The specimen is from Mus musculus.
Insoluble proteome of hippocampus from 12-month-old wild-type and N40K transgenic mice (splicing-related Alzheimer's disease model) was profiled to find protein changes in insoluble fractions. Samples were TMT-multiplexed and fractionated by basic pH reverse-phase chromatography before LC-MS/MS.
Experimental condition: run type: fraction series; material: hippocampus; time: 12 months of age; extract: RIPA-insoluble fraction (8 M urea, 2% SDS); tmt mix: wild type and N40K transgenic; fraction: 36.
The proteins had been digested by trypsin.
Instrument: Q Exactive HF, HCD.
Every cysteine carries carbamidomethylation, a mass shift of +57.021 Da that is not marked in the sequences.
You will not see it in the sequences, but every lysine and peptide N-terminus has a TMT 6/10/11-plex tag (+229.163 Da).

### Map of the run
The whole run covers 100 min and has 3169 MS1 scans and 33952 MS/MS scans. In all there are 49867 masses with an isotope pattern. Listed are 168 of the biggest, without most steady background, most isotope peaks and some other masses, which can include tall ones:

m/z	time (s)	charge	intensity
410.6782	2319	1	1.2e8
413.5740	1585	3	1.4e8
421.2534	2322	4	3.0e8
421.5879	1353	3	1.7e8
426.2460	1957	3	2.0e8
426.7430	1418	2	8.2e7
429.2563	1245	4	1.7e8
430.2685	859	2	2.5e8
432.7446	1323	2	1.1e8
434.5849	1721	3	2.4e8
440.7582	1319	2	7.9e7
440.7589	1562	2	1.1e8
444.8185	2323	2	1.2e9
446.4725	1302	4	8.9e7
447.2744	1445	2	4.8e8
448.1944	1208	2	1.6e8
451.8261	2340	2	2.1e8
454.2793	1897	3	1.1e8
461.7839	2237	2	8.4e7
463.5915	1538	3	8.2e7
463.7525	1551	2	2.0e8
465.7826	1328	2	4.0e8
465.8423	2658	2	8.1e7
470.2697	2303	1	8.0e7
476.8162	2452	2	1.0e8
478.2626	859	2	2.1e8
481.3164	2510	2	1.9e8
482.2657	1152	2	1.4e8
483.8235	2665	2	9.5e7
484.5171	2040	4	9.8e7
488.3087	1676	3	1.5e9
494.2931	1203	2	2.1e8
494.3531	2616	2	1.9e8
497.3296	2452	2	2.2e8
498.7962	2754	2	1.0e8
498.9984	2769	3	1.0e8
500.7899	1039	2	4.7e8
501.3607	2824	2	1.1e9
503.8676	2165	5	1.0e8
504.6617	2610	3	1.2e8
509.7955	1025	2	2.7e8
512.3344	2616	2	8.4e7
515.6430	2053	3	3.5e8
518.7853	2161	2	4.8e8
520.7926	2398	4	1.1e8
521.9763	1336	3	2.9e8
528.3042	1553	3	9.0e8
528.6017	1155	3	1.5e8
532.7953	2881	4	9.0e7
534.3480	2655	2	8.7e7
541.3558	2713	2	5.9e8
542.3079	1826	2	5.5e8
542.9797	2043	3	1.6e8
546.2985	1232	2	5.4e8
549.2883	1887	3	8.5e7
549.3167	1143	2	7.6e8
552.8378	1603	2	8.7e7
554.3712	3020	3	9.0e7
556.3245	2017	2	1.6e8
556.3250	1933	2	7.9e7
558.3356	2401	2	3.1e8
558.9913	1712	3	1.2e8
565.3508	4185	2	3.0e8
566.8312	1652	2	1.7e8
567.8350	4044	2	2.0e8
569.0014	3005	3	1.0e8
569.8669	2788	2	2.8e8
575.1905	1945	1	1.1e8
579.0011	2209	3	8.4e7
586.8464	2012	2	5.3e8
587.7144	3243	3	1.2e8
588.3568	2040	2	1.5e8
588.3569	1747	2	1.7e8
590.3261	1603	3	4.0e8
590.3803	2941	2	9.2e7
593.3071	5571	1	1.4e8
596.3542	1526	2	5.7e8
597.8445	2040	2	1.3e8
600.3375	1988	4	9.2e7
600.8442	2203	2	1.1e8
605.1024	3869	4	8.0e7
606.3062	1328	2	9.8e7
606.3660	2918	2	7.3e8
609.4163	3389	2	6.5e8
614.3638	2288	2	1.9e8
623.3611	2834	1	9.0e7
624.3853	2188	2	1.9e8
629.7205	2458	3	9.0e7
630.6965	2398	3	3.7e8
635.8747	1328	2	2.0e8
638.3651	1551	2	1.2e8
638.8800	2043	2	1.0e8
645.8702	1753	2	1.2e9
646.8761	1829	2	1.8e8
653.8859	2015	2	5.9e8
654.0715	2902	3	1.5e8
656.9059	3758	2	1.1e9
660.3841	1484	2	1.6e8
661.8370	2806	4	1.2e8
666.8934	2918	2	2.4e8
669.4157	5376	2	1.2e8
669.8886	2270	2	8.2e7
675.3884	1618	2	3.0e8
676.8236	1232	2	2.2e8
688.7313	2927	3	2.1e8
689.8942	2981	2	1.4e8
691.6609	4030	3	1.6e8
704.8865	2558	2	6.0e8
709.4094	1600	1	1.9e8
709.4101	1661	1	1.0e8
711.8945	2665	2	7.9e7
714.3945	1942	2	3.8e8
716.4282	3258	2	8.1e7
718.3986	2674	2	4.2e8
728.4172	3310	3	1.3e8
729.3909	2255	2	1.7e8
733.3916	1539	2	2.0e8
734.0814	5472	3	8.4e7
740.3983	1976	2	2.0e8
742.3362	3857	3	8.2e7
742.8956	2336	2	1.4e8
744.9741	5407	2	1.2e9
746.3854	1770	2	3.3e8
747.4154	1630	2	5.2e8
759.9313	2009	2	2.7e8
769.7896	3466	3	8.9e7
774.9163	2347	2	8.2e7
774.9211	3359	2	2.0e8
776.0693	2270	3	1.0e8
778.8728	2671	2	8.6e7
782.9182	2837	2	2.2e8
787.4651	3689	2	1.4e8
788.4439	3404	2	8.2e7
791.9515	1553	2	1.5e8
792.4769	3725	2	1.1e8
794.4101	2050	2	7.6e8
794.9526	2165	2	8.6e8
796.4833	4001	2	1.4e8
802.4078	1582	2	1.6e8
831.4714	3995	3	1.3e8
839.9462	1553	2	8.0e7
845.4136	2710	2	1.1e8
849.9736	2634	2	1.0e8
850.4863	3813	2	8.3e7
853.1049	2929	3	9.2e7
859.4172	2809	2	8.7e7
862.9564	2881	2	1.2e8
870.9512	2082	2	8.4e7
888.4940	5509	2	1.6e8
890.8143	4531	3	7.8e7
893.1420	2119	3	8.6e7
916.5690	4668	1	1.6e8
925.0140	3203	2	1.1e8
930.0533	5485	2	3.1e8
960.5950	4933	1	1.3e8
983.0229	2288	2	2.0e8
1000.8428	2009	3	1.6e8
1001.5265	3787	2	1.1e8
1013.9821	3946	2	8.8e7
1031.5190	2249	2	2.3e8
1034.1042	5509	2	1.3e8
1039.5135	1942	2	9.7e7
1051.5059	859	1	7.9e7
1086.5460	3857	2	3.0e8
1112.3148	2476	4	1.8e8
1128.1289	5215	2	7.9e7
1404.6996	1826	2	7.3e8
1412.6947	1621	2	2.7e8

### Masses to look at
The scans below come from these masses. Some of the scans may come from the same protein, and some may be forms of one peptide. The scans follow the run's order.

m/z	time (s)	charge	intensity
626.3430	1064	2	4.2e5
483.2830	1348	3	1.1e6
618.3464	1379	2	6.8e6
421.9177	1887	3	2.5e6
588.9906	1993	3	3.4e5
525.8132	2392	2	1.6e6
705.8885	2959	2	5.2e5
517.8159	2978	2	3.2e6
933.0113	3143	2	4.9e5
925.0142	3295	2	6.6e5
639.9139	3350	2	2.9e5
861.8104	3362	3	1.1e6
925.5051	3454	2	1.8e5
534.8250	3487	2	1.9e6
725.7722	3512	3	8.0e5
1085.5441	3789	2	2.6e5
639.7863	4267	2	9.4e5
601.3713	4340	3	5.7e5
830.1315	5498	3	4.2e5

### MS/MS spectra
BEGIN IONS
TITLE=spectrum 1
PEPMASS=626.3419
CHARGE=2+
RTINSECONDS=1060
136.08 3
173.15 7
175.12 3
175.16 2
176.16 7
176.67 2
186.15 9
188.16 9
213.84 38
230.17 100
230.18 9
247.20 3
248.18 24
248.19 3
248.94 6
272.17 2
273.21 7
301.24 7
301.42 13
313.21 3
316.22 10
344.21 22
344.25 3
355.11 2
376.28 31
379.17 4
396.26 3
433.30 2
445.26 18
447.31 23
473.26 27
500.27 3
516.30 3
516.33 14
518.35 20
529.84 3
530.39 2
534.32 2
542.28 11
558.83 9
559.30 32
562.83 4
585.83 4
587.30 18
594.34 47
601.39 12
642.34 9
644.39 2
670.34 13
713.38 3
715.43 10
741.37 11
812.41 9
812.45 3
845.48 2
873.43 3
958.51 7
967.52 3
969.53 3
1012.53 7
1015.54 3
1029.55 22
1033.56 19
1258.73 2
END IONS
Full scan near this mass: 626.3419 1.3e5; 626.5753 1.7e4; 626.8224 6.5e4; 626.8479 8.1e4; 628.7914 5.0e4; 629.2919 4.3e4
Match: NENM[+15.9949]AAK, very high
Assigned peaks: tag ion (230.17), a1 (316.22), b1 (344.21), y1 (376.28), a2 (445.26), y2 (447.31), b2 (473.26), y3 (518.35), a3 (559.30), b3 (587.30), precursor-CH4SO²⁺ (594.34), y4-CH4SO (601.39), b4-CH4SO (670.34), y5-CH4SO (715.43), b5-CH4SO (741.37), b6-CH4SO (812.41)

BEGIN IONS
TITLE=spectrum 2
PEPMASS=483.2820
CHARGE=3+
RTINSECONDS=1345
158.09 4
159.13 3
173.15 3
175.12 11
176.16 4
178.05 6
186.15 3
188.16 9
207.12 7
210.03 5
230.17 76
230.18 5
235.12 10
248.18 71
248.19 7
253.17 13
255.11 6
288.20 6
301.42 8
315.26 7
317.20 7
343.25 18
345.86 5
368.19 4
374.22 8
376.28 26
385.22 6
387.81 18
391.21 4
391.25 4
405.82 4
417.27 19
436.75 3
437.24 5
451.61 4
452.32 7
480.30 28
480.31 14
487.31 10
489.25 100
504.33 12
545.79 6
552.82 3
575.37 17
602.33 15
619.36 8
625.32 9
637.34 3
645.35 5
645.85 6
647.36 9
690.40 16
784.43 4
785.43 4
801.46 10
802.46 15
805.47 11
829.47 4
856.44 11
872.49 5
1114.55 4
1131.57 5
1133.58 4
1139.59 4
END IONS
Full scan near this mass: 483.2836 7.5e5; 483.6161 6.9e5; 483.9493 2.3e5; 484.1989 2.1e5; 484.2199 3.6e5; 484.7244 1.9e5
Match: SGDLRDAQK, very high
Assigned peaks: tag ion (230.17), b1 (317.20), b2 (374.22), y1 (376.28), int(DLR) (385.22), b6²⁺ (437.24), y6²⁺ (480.30), y2-NH3 (487.31), b3 (489.25), y2 (504.33), y3 (575.37), y4 (690.40), y5-NH3 (829.47), b6-NH3 (856.44)

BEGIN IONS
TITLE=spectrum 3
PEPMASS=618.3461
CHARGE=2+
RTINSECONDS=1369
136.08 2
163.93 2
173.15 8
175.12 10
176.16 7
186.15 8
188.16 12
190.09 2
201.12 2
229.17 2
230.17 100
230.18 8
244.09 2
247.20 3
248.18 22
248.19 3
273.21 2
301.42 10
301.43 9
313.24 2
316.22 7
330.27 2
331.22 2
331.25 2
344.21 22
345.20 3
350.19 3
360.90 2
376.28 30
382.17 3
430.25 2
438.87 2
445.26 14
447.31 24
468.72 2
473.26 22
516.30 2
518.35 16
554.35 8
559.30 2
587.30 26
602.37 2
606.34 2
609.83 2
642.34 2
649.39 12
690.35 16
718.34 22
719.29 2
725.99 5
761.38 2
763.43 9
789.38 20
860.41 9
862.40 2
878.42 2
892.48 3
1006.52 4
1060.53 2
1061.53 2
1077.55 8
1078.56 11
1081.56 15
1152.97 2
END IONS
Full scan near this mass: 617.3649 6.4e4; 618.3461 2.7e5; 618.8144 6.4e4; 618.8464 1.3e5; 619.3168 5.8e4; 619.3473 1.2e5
Compared with scan 1, the neutral mass is about 15.99 Da lighter. Shared peaks include that scan's b1, b2, b3, y1, y2 and y3.
Match: NENMAAK, very high
Assigned peaks: tag ion (230.17), int(EN) (244.09), a1 (316.22), b1 (344.21), y1 (376.28), a2 (445.26), y2 (447.31), b2 (473.26), y3 (518.35), a3 (559.30), b3 (587.30), precursor-NH3²⁺ (609.83), y4 (649.39), a4 (690.35), b4 (718.34), a5 (761.38), y5 (763.43), b5 (789.38), b6 (860.41), y6 (892.48)

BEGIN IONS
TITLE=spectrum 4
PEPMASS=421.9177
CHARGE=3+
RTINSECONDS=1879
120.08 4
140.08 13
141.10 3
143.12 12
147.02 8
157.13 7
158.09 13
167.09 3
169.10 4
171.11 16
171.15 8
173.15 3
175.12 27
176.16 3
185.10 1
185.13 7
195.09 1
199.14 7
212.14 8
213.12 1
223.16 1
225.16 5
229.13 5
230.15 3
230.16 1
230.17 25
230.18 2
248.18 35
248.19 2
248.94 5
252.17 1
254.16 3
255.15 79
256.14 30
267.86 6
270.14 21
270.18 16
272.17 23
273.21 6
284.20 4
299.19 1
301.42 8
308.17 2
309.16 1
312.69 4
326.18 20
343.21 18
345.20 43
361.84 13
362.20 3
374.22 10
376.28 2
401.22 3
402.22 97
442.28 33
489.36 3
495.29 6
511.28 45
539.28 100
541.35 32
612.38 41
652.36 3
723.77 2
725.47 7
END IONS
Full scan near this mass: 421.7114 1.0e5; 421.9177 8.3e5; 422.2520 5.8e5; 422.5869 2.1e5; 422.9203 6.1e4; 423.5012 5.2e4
Match: N[+0.9840]GHLAVVAPR, very high
Assigned peaks: int(AP-CO) (141.10), int(AV-CO) (143.12), int(LA-CO) (157.13), y1-NH3 (158.09), int(GH-CO) (167.09), int(AP) (169.10), int(AV) (171.11), int(VV-CO) (171.15), y1 (175.12), int(LA) (185.13), int(GH) (195.09), int(VV) (199.14), tag ion (230.17), y2-H2O (254.16), y2-NH3 (255.15), b3²⁺ (270.14), int(AVV) (270.18), y2 (272.17), int(LAV) (284.20), int(GHL) (308.17), y3-NH3 (326.18), y3 (343.21), b1 (345.20), b5²⁺ (362.20), a2 (374.22), b2 (402.22), y4 (442.28), a3 (511.28), b3 (539.28), y5 (541.35), y6 (612.38), b4 (652.36), y7 (725.47)

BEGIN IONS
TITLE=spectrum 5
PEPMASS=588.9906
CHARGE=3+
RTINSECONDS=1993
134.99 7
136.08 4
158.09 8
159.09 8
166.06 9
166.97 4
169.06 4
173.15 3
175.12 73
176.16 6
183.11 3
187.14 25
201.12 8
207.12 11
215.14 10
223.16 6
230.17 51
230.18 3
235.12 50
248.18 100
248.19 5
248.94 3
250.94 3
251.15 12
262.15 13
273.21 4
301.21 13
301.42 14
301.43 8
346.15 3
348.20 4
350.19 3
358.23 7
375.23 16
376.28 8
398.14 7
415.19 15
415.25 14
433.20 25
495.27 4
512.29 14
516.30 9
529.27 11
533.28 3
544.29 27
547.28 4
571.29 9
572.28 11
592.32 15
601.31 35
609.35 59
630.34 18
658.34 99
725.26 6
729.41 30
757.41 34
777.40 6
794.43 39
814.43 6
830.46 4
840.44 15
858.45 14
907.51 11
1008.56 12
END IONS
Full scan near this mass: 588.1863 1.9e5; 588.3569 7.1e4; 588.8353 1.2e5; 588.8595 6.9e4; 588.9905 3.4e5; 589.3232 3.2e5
Match: AGGEGGVTLGQPHLSR, very high
Assigned peaks: y1-NH3 (158.09), y1 (175.12), int(VT-H2O) (183.11), int(TL-CO) (187.14), int(VT) (201.12), int(PH-CO) (207.12), int(TL) (215.14), int(HL-CO) (223.16), tag ion (230.17), int(PH) (235.12), int(HL) (251.15), y2 (262.15), a1 (273.21), b1 (301.21), int(PHL) (348.20), b2 (358.23), y3 (375.23), b3 (415.25), y4-NH3 (495.27), y4 (512.29), a4 (516.30), b4 (544.29), y5-NH3 (592.32), b5 (601.31), y5 (609.35), a6 (630.34), b6 (658.34), a7 (729.41), b7 (757.41), y7-NH3 (777.40), y7 (794.43), a8 (830.46), b8-H2O (840.44), b8 (858.45), y8 (907.51), y9 (1008.56)

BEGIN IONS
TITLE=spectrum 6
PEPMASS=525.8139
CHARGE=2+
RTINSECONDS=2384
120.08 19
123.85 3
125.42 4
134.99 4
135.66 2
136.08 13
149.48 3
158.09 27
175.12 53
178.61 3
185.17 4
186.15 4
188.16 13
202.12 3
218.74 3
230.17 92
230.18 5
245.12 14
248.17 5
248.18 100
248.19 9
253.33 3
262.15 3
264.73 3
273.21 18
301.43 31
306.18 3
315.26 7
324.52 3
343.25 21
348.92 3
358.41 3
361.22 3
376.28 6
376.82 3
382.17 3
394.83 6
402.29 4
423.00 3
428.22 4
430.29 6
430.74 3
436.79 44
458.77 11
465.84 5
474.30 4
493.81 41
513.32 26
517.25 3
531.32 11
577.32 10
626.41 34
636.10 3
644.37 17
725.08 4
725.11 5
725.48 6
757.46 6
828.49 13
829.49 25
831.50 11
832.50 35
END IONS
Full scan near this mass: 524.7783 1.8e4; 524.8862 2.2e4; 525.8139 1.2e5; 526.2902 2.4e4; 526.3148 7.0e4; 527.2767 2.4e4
Match: LSM[+15.9949]LVSR, very high
Assigned peaks: y1-NH3 (158.09), y1 (175.12), tag ion (230.17), y2-NH3 (245.12), y2 (262.15), a1 (315.26), b1 (343.25), y3 (361.22), a2 (402.29), b2 (430.29), y4 (474.30), precursor-CH4SO²⁺ (493.81), b3-CH4SO (513.32), b3 (577.32), b4-CH4SO (626.41), y6-CH4SO (644.37), b5-CH4SO (725.48)

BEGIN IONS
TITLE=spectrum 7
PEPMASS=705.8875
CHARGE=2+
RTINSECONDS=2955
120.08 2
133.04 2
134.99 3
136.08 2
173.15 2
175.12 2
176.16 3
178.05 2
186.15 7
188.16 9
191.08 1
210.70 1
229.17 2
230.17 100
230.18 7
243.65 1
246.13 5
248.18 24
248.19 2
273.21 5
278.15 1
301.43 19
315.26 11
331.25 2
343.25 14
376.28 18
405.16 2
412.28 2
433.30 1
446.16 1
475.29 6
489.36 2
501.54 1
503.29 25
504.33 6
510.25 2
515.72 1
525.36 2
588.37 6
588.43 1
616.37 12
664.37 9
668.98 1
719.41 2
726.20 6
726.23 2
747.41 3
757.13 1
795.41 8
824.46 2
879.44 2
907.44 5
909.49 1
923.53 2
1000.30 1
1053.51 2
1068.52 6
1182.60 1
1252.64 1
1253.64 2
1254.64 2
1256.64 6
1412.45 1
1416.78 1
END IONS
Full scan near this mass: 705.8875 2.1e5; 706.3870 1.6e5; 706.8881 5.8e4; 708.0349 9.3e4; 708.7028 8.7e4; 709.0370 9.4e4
Match: LCLMCQK, very high
Assigned peaks: immonium C(cam) (133.04), tag ion (230.17), a1 (315.26), b1 (343.25), y1 (376.28), int(CLM) (405.16), a2 (475.29), b2 (503.29), y2 (504.33), a3 (588.37), b3 (616.37), y3 (664.37), a4 (719.41), b4 (747.41), y4 (795.41), a5 (879.44), b5 (907.44), y6 (1068.52)

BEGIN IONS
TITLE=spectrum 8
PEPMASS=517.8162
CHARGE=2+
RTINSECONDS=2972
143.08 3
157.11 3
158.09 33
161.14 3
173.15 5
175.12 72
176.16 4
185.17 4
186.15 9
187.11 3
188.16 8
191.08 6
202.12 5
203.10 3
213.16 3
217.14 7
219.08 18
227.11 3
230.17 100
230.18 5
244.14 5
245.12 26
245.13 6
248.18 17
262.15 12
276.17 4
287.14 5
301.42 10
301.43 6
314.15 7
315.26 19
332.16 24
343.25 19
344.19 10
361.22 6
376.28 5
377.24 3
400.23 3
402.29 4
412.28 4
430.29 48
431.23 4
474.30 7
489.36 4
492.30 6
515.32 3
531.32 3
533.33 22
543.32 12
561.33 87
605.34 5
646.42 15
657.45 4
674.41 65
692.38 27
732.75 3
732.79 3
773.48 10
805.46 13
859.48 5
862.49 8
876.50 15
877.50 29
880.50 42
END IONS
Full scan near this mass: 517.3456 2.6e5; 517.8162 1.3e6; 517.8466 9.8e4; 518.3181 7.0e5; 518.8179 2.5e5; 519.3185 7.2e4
Compared with scan 6, the neutral mass is about 16.00 Da lighter. The peaks in common include scan 6's b1, b2, y1, y2, y3 and y4. Shifted by that mass: that scan's b3 to 561.33.
Match: LSMLVSR, very high
Assigned peaks: y1-H2O (157.11), y1-NH3 (158.09), y1 (175.12), int(LV-CO) (185.17), int(VS) (187.11), int(SM-CO) (191.08), int(LV) (213.16), int(ML-CO) (217.14), int(SM) (219.08), tag ion (230.17), y2-H2O (244.14), y2-NH3 (245.12), int(ML) (245.13), y2 (262.15), int(SML-H2O) (314.15), a1 (315.26), int(SML) (332.16), b1 (343.25), y3-NH3 (344.19), y3 (361.22), a2 (402.29), b2-H2O (412.28), b2 (430.29), int(SMLV) (431.23), y4 (474.30), a3 (533.33), b3-H2O (543.32), b3 (561.33), y5 (605.34), a4 (646.42), b4 (674.41), y6 (692.38), b5 (773.48)

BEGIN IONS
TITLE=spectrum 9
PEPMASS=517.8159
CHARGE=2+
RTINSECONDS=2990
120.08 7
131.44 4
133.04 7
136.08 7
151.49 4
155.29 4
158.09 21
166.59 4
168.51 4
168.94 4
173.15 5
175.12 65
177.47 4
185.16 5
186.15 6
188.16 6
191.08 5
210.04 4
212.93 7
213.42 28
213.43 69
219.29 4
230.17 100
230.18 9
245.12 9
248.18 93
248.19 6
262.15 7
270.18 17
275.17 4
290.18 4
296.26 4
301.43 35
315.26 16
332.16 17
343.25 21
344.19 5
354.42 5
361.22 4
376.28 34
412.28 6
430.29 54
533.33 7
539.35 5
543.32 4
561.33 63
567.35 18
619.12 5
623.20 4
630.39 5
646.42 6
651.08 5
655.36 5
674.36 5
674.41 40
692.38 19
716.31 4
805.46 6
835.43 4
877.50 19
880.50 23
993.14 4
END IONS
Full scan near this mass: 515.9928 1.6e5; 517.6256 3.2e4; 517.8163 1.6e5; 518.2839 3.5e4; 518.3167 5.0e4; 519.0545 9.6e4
The same precursor as scan 8 and at about the same time. The peaks in common include scan 8's b1, b2, b3, b4, y1, y2, y3 and y6.
Match: LSMLVSR, very high
Assigned peaks: y1-NH3 (158.09), y1 (175.12), tag ion (230.17), y2-NH3 (245.12), y2 (262.15), a1 (315.26), int(SML) (332.16), b1 (343.25), y3-NH3 (344.19), y3 (361.22), b2-H2O (412.28), b2 (430.29), a3 (533.33), b3-H2O (543.32), b3 (561.33), a4 (646.42), y6-H2O (674.36), b4 (674.41), y6 (692.38)

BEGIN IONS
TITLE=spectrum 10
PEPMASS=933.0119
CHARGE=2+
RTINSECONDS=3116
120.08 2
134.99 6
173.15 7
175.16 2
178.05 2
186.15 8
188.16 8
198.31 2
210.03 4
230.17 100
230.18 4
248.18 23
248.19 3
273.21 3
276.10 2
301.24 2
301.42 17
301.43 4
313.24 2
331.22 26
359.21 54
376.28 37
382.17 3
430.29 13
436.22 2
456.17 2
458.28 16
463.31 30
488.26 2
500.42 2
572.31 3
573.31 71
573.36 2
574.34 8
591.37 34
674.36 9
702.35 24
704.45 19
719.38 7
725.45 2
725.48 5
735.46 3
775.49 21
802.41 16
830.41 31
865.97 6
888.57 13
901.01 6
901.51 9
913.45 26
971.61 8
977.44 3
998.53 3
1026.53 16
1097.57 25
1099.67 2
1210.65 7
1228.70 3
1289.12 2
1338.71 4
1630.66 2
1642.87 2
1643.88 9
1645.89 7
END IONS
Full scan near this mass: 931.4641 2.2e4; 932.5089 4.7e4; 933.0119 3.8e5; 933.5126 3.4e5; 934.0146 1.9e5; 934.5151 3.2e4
Match: EVDEQM[+15.9949]LAIQSK, very high
Assigned peaks: tag ion (230.17), int(QM[+15.9949]) (276.10), a1 (331.22), b1 (359.21), y1 (376.28), a2 (430.29), b2 (458.28), y2 (463.31), b3 (573.31), y3-H2O (573.36), y3-NH3 (574.34), y3 (591.37), a4 (674.36), b4 (702.35), y4 (704.45), y5 (775.49), a5 (802.41), b5 (830.41), y6 (888.57), precursor-CH4SO²⁺ (901.01), precursor-CH4SO²⁺ iso1 (901.51), b6-CH4SO (913.45), y7-CH4SO (971.61), b6 (977.44), b7-CH4SO (1026.53), b8-CH4SO (1097.57), y8-CH4SO (1099.67), b9-CH4SO (1210.65), y9-CH4SO (1228.70), b10-CH4SO (1338.71)

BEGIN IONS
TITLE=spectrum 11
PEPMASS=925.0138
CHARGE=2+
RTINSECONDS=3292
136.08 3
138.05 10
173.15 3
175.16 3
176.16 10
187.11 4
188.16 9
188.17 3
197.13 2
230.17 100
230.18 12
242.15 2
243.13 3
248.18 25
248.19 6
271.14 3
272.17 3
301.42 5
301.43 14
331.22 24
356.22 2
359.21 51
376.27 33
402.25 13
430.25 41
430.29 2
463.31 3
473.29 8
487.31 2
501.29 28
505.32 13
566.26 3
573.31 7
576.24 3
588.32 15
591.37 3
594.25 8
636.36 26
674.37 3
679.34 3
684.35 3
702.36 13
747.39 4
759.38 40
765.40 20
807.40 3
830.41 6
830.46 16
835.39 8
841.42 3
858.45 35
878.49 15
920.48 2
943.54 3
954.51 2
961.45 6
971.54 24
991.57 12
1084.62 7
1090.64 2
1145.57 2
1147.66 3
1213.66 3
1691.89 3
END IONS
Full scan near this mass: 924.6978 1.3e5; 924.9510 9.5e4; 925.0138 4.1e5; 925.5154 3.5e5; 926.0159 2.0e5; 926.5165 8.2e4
Relative to scan 10, this peptide measures about 16.00 Da lighter. Recurring here: that scan's b1, b3, b5, y1, y2 and y3. Moved by the same mass: that scan's b6 to 961.45.
Match: EVDEQMLAIQSK, very high
Assigned peaks: tag ion (230.17), a1 (331.22), b1 (359.21), y1 (376.27), a2 (430.29), y2 (463.31), b3 (573.31), y3 (591.37), b5 (830.41), b6 (961.45), b8 (1145.57), y8 (1147.66)
Likely interfering peptide: EAASNGVLIQMEK (2+), giving b2 (430.25), b3 (501.29), y2 (505.32), b4 (588.32), y3 (636.36), b5 (702.36), b6 (759.38), b7 (858.45), b8 (971.54), b9 (1084.62)

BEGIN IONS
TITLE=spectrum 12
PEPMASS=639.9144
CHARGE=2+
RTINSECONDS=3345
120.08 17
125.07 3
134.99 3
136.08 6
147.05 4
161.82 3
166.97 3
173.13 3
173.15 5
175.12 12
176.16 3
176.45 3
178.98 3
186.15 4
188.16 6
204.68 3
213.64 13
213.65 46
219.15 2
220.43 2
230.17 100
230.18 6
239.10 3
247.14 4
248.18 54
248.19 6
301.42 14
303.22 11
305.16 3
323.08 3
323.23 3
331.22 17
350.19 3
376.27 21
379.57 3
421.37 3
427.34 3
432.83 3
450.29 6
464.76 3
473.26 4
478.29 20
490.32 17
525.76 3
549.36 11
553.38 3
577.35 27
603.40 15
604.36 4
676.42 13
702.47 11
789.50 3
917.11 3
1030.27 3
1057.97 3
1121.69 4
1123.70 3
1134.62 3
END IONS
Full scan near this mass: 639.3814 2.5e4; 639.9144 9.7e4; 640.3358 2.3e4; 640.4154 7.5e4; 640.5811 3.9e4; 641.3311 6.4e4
Match: TFVVLNK, very high
Assigned peaks: immonium F (120.08), tag ion (230.17), a1 (303.22), b1 (331.22), y1 (376.27), a2 (450.29), b2 (478.29), y2 (490.32), a3 (549.36), b3 (577.35), y3 (603.40), b4 (676.42), y4 (702.47), b5 (789.50)

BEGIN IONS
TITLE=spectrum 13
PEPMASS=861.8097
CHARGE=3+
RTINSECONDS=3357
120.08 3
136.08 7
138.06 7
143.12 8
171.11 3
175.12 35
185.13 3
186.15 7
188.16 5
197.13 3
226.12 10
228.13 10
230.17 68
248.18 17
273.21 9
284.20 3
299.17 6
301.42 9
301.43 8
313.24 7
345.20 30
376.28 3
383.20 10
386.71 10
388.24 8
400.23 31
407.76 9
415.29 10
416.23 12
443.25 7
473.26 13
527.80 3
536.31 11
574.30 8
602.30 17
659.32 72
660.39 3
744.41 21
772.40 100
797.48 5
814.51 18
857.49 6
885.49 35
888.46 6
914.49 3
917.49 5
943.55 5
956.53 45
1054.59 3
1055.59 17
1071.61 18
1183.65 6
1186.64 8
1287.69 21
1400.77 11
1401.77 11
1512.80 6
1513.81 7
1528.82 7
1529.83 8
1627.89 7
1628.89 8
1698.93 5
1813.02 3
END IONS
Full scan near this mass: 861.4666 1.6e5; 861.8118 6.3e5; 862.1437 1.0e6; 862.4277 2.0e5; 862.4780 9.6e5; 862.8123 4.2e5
Match: DAGEGLLAVQITDQEGKPQR, very high
Assigned peaks: int(GL-CO) (143.12), int(GL) (171.11), y1 (175.12), int(LA) (185.13), int(PQ) (226.12), int(VQ) (228.13), tag ion (230.17), int(GLL) (284.20), int(AVQ) (299.17), b1 (345.20), y3-NH3 (383.20), a2 (388.24), y3 (400.23), y5²⁺ (407.76), int(GK) (415.29), b2 (416.23), b3 (473.26), y7-NH3²⁺ (527.80), y7²⁺ (536.31), a4 (574.30), b4 (602.30), b5 (659.32), a6 (744.41), b6 (772.40), y5-NH3 (797.48), y5 (814.51), a7 (857.49), b7 (885.49), y6 (943.55), b8 (956.53), y7-NH3 (1054.59), b9 (1055.59), y7 (1071.61), b10 (1183.65), y8 (1186.64), y9 (1287.69), y10 (1400.77), y10 iso1 (1401.77), b13 (1512.80), b13 iso1 (1513.81), y11 (1528.82), y11 iso1 (1529.83), y12 (1627.89), y12 iso1 (1628.89), y13 (1698.93)

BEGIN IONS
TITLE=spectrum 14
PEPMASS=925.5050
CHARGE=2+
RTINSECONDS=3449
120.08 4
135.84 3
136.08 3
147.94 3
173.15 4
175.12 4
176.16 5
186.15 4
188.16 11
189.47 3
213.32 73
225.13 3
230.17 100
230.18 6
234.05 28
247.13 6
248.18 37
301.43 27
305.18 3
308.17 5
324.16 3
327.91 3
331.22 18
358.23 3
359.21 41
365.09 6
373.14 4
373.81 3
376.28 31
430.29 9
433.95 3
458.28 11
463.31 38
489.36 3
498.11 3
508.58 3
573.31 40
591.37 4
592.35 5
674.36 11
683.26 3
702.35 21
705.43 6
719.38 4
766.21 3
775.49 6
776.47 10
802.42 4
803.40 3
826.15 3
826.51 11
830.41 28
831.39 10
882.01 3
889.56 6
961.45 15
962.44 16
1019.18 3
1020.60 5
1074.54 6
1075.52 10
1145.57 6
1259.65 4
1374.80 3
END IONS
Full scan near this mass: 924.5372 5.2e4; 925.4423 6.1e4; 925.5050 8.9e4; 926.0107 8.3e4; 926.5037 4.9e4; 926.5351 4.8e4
Compared with scan 11, the neutral mass is about 0.98 Da heavier. Recurring here: scan 11's b1, b3, b5, b6, b8, y1 and y2. Shifted by that mass: that scan's y3 to 592.35.
Match: EVDEQMLAIQ[+0.9840]SK, high
Assigned peaks: tag ion (230.17), a1 (331.22), b1 (359.21), int(DEQ) (373.14), y1 (376.28), a2 (430.29), b2 (458.28), y2 (463.31), b3 (573.31), y3 (592.35), a4 (674.36), b4 (702.35), y4 (705.43), y5 (776.47), a5 (802.42), b5 (830.41), y6 (889.56), b6 (961.45), y7 (1020.60), b7 (1074.54), b8 (1145.57)

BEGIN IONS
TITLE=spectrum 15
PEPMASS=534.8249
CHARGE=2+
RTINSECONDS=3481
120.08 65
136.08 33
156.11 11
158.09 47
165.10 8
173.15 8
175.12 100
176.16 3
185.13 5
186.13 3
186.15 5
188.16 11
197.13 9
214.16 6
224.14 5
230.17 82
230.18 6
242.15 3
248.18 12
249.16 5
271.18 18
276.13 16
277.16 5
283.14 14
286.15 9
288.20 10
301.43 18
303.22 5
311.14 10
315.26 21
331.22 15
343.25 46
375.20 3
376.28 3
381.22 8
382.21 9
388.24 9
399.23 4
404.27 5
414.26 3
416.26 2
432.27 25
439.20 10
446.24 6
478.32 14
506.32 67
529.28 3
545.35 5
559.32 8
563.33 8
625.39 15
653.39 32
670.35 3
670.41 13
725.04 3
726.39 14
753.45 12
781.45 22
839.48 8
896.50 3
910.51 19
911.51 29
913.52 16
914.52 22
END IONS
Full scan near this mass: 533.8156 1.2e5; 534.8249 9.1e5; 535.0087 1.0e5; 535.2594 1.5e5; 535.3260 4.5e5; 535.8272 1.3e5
Match: LFYAGLR, low; else LYFAGLR, very low
Assigned peaks (best match): immonium F (120.08), immonium Y (136.08), y1-NH3 (158.09), y1 (175.12), tag ion (230.17), int(AGL) (242.15), y2-NH3 (271.18), int(FY-CO) (283.14), y2 (288.20), int(FY) (311.14), a1 (315.26), b1 (343.25), y4-NH3 (399.23), y4 (416.26), int(FYAG) (439.20), a3 (625.39), b3 (653.39), y6 (726.39), a5 (753.45), b5 (781.45)

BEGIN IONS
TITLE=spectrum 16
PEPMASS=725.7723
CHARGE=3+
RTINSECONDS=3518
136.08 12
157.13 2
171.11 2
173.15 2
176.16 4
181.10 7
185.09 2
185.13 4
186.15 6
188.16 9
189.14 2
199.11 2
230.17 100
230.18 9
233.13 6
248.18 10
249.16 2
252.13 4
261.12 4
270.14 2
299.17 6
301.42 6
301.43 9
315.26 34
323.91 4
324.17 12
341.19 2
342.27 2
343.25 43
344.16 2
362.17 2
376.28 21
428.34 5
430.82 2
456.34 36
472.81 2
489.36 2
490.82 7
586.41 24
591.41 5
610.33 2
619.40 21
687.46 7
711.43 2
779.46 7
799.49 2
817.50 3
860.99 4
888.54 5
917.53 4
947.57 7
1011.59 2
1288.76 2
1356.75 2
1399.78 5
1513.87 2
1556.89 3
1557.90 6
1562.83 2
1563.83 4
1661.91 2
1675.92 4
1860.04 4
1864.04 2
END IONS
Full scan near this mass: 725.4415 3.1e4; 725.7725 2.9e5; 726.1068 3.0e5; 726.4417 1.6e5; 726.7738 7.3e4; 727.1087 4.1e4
Match: IIYPTAPSRPYTPLK, very high
Assigned peaks: immonium Y (136.08), int(PT-CO) (171.11), int(PT-H2O) (181.10), int(PS) (185.09), int(PT) (199.11), tag ion (230.17), int(YP-CO) (233.13), int(PTA-H2O) (252.13), int(YP) (261.12), int(PTA) (270.14), a1 (315.26), int(PSR) (341.19), b1 (343.25), int(YPT-H2O) (344.16), int(YPT) (362.17), y1 (376.28), a2 (428.34), b2 (456.34), y2 (489.36), y3 (586.41), a3 (591.41), int(PTAPSR) (610.33), b3 (619.40), y4 (687.46), b5-H2O (799.49), b5 (817.50), b6 (888.54), y6 (947.57), y12 (1556.89), y12 iso1 (1557.90)

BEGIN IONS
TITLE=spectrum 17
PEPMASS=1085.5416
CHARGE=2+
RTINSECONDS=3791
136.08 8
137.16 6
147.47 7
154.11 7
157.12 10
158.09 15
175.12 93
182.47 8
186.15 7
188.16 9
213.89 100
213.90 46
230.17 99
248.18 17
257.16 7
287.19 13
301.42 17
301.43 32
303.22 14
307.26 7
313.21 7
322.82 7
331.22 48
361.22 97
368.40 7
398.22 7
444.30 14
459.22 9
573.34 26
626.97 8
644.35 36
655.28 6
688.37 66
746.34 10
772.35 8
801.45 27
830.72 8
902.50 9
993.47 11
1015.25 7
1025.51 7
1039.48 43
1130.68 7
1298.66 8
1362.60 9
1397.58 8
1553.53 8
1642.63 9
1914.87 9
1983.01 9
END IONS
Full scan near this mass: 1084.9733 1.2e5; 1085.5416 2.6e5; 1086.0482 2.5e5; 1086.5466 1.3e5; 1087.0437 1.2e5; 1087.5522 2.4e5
Match: TLEDLTLDSGYGGAADSVR with an M+1 precursor, high
Assigned peaks: immonium Y (136.08), y1-NH3 (158.09), y1 (175.12), tag ion (230.17), y2-NH3 (257.16), a1 (303.22), b1 (331.22), y3 (361.22), b2 (444.30), y4-NH3 (459.22), b3 (573.34), b4 (688.37), b5 (801.45), b6 (902.50), y11 (1039.48)

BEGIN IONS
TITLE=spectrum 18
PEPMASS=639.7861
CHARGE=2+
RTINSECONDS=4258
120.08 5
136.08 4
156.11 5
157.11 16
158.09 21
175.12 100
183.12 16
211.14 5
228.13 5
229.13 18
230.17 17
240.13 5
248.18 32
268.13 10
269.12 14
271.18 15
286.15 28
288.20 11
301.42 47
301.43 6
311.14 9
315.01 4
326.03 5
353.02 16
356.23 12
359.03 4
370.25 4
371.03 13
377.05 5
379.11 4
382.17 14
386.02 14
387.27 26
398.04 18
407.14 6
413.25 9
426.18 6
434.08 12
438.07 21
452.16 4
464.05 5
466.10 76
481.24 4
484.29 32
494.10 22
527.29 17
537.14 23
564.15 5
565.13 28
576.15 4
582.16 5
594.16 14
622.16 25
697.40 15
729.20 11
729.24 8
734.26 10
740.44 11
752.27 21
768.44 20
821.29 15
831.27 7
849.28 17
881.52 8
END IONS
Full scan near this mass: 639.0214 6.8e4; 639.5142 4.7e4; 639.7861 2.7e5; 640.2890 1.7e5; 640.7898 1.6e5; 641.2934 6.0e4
Match: no confident match

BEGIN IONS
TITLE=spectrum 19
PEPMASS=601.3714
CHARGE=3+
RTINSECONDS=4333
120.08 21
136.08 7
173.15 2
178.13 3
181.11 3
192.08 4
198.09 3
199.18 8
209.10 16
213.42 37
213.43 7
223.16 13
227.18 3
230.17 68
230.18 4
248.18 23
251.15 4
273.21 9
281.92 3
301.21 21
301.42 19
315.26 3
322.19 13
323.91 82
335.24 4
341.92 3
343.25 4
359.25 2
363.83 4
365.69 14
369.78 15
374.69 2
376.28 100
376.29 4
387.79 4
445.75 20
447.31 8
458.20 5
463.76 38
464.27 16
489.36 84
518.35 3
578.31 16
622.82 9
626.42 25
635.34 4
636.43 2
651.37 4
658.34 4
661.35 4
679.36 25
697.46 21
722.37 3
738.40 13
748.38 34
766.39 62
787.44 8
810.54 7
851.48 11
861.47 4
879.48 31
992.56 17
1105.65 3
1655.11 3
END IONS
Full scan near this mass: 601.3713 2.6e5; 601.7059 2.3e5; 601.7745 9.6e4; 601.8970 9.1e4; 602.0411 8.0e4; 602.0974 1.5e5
Match: AYNTSILLAHLK, very high
Assigned peaks: immonium Y (136.08), int(AH-CO) (181.11), int(IL-CO) (199.18), int(AH) (209.10), int(HL-CO) (223.16), int(IL) (227.18), tag ion (230.17), int(HL) (251.15), a1 (273.21), b1 (301.21), int(LAH) (322.19), y1-NH3 (359.25), y1 (376.28), b2 (464.27), y2 (489.36), b3 (578.31), y3 (626.42), a4 (651.37), b4-H2O (661.35), b4 (679.36), y4 (697.46), a5 (738.40), b5-H2O (748.38), b5 (766.39), y5 (810.54), a6 (851.48), b6-H2O (861.47), b6 (879.48), b7 (992.56), b8 (1105.65)

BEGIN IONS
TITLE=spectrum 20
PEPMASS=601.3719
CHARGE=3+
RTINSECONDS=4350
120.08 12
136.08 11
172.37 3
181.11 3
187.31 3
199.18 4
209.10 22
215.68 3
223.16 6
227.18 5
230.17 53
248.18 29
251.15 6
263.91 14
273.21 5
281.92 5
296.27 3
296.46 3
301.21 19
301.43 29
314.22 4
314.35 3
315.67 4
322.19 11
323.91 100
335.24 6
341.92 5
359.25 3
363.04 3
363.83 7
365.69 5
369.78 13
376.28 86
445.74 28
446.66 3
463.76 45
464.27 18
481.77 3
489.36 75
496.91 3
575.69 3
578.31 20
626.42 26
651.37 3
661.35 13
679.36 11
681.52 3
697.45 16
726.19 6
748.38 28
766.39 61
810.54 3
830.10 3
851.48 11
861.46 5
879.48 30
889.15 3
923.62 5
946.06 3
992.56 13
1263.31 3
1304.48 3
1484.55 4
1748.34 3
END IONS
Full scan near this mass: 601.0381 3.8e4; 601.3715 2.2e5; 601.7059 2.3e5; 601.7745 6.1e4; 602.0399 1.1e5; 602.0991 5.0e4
Same precursor as scan 19 and at about the same time. Recurring here: scan 19's b5, b6, b7, y1, y2, y3, y4 and y5.
Match: AYNTSILLAHLK, very high
Assigned peaks: immonium Y (136.08), int(AH-CO) (181.11), int(IL-CO) (199.18), int(AH) (209.10), int(HL-CO) (223.16), int(IL) (227.18), tag ion (230.17), int(HL) (251.15), a1 (273.21), b1 (301.21), int(LAH) (322.19), y1-NH3 (359.25), y1 (376.28), b2 (464.27), y2 (489.36), b3 (578.31), y3 (626.42), a4 (651.37), b4-H2O (661.35), b4 (679.36), y4 (697.45), b5-H2O (748.38), b5 (766.39), y5 (810.54), a6 (851.48), b6-H2O (861.46), b6 (879.48), y6 (923.62), b7 (992.56)

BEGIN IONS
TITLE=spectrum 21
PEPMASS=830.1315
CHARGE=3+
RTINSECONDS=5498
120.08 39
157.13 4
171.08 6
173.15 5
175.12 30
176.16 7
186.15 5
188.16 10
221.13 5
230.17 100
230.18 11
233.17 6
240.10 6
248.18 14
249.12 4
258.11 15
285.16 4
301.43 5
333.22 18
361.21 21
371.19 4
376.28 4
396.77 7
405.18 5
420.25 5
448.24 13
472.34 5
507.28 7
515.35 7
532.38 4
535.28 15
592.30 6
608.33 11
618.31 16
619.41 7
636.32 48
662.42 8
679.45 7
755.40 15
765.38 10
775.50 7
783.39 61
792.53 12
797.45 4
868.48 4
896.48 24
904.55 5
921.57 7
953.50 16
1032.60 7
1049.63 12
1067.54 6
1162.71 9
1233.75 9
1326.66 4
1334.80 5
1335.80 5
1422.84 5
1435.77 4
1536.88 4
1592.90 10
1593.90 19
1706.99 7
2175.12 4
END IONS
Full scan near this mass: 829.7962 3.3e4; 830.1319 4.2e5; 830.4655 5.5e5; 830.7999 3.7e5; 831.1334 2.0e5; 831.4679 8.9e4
Match: MSSTFIGNSTAIQELFKR, very high
Assigned peaks: immonium F (120.08), y1 (175.12), int(TF-CO) (221.13), tag ion (230.17), int(QE-H2O) (240.10), int(TF) (249.12), int(QE) (258.11), int(IGN) (285.16), a1 (333.22), b1 (361.21), int(IQE) (371.19), y4²⁺ (396.77), a2 (420.25), b2 (448.24), a3 (507.28), y2-NH3 (515.35), y2 (532.38), b3 (535.28), a4 (608.33), b4-H2O (618.31), b4 (636.32), y3-NH3 (662.42), y3 (679.45), a5 (755.40), b5-H2O (765.38), y4-NH3 (775.50), b5 (783.39), y4 (792.53), a6 (868.48), b6 (896.48), y5-NH3 (904.55), y5 (921.57), b7 (953.50), y6-NH3 (1032.60), y6 (1049.63), b8 (1067.54), y7 (1162.71), y8 (1233.75), b11 (1326.66), y9 (1334.80), y9 iso1 (1335.80), y12 (1592.90), y12 iso1 (1593.90)

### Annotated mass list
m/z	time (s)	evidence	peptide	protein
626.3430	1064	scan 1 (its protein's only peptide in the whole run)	NENM[+15.9949]AAK	Gnb5 (rests on one peptide)
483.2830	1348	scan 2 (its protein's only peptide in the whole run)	SGDLRDAQK	Slc12a4 (or a close relative) (rests on one peptide)
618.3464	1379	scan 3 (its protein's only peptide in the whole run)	NENMAAK	Gnb5 (rests on one peptide)
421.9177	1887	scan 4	N[+0.9840]GHLAVVAPR	Myo1c
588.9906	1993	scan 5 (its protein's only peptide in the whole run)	AGGEGGVTLGQPHLSR	Eif2s3x (rests on one peptide)
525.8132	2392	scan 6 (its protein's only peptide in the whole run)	LSM[+15.9949]LVSR	Abtb3 (rests on one peptide)
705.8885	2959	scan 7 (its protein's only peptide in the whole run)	LCLMCQK	Rnf214 (rests on one peptide)
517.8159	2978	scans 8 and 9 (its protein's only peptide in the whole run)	LSMLVSR	Abtb3 (rests on one peptide)
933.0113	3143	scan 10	EVDEQM[+15.9949]LAIQSK	Tubb3
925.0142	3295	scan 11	EVDEQMLAIQSK	Tubb3
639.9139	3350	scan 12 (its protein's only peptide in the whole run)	TFVVLNK	Scn3a (rests on one peptide)
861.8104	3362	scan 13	DAGEGLLAVQITDQEGKPQR	Flnb
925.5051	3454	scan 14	EVDEQMLAIQ[+0.9840]SK	Tubb3
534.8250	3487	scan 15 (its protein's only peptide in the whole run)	LFYAGLR (only a guess)	Gdpd4, if the peptide is right (rests on one peptide)
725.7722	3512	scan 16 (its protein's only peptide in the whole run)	IIYPTAPSRPYTPLK	Lyplal1 (rests on one peptide)
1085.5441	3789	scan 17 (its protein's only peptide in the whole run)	TLEDLTLDSGYGGAADSVR with an M+1 precursor	Abtb3 (rests on one peptide)
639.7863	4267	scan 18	no label	-
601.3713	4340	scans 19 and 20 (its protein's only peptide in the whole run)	AYNTSILLAHLK	Grid2ip (rests on one peptide)
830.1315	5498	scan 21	MSSTFIGNSTAIQELFKR	Tubb3

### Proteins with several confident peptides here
- Scans 6, 8, 9 and 17: 2 peptides of Ankyrin repeat- and BTB/POZ domain-containing protein 3 (Abtb3, Q6GQW0). These scans cover residues 12-30 and 132-138 of its 1109 residues.
- Scans 10, 11, 14 and 21: 2 peptides of Tubulin beta-3 chain (Tubb3, Q9ERD7). These scans cover residues 325-336 and 363-380 of its 450 residues.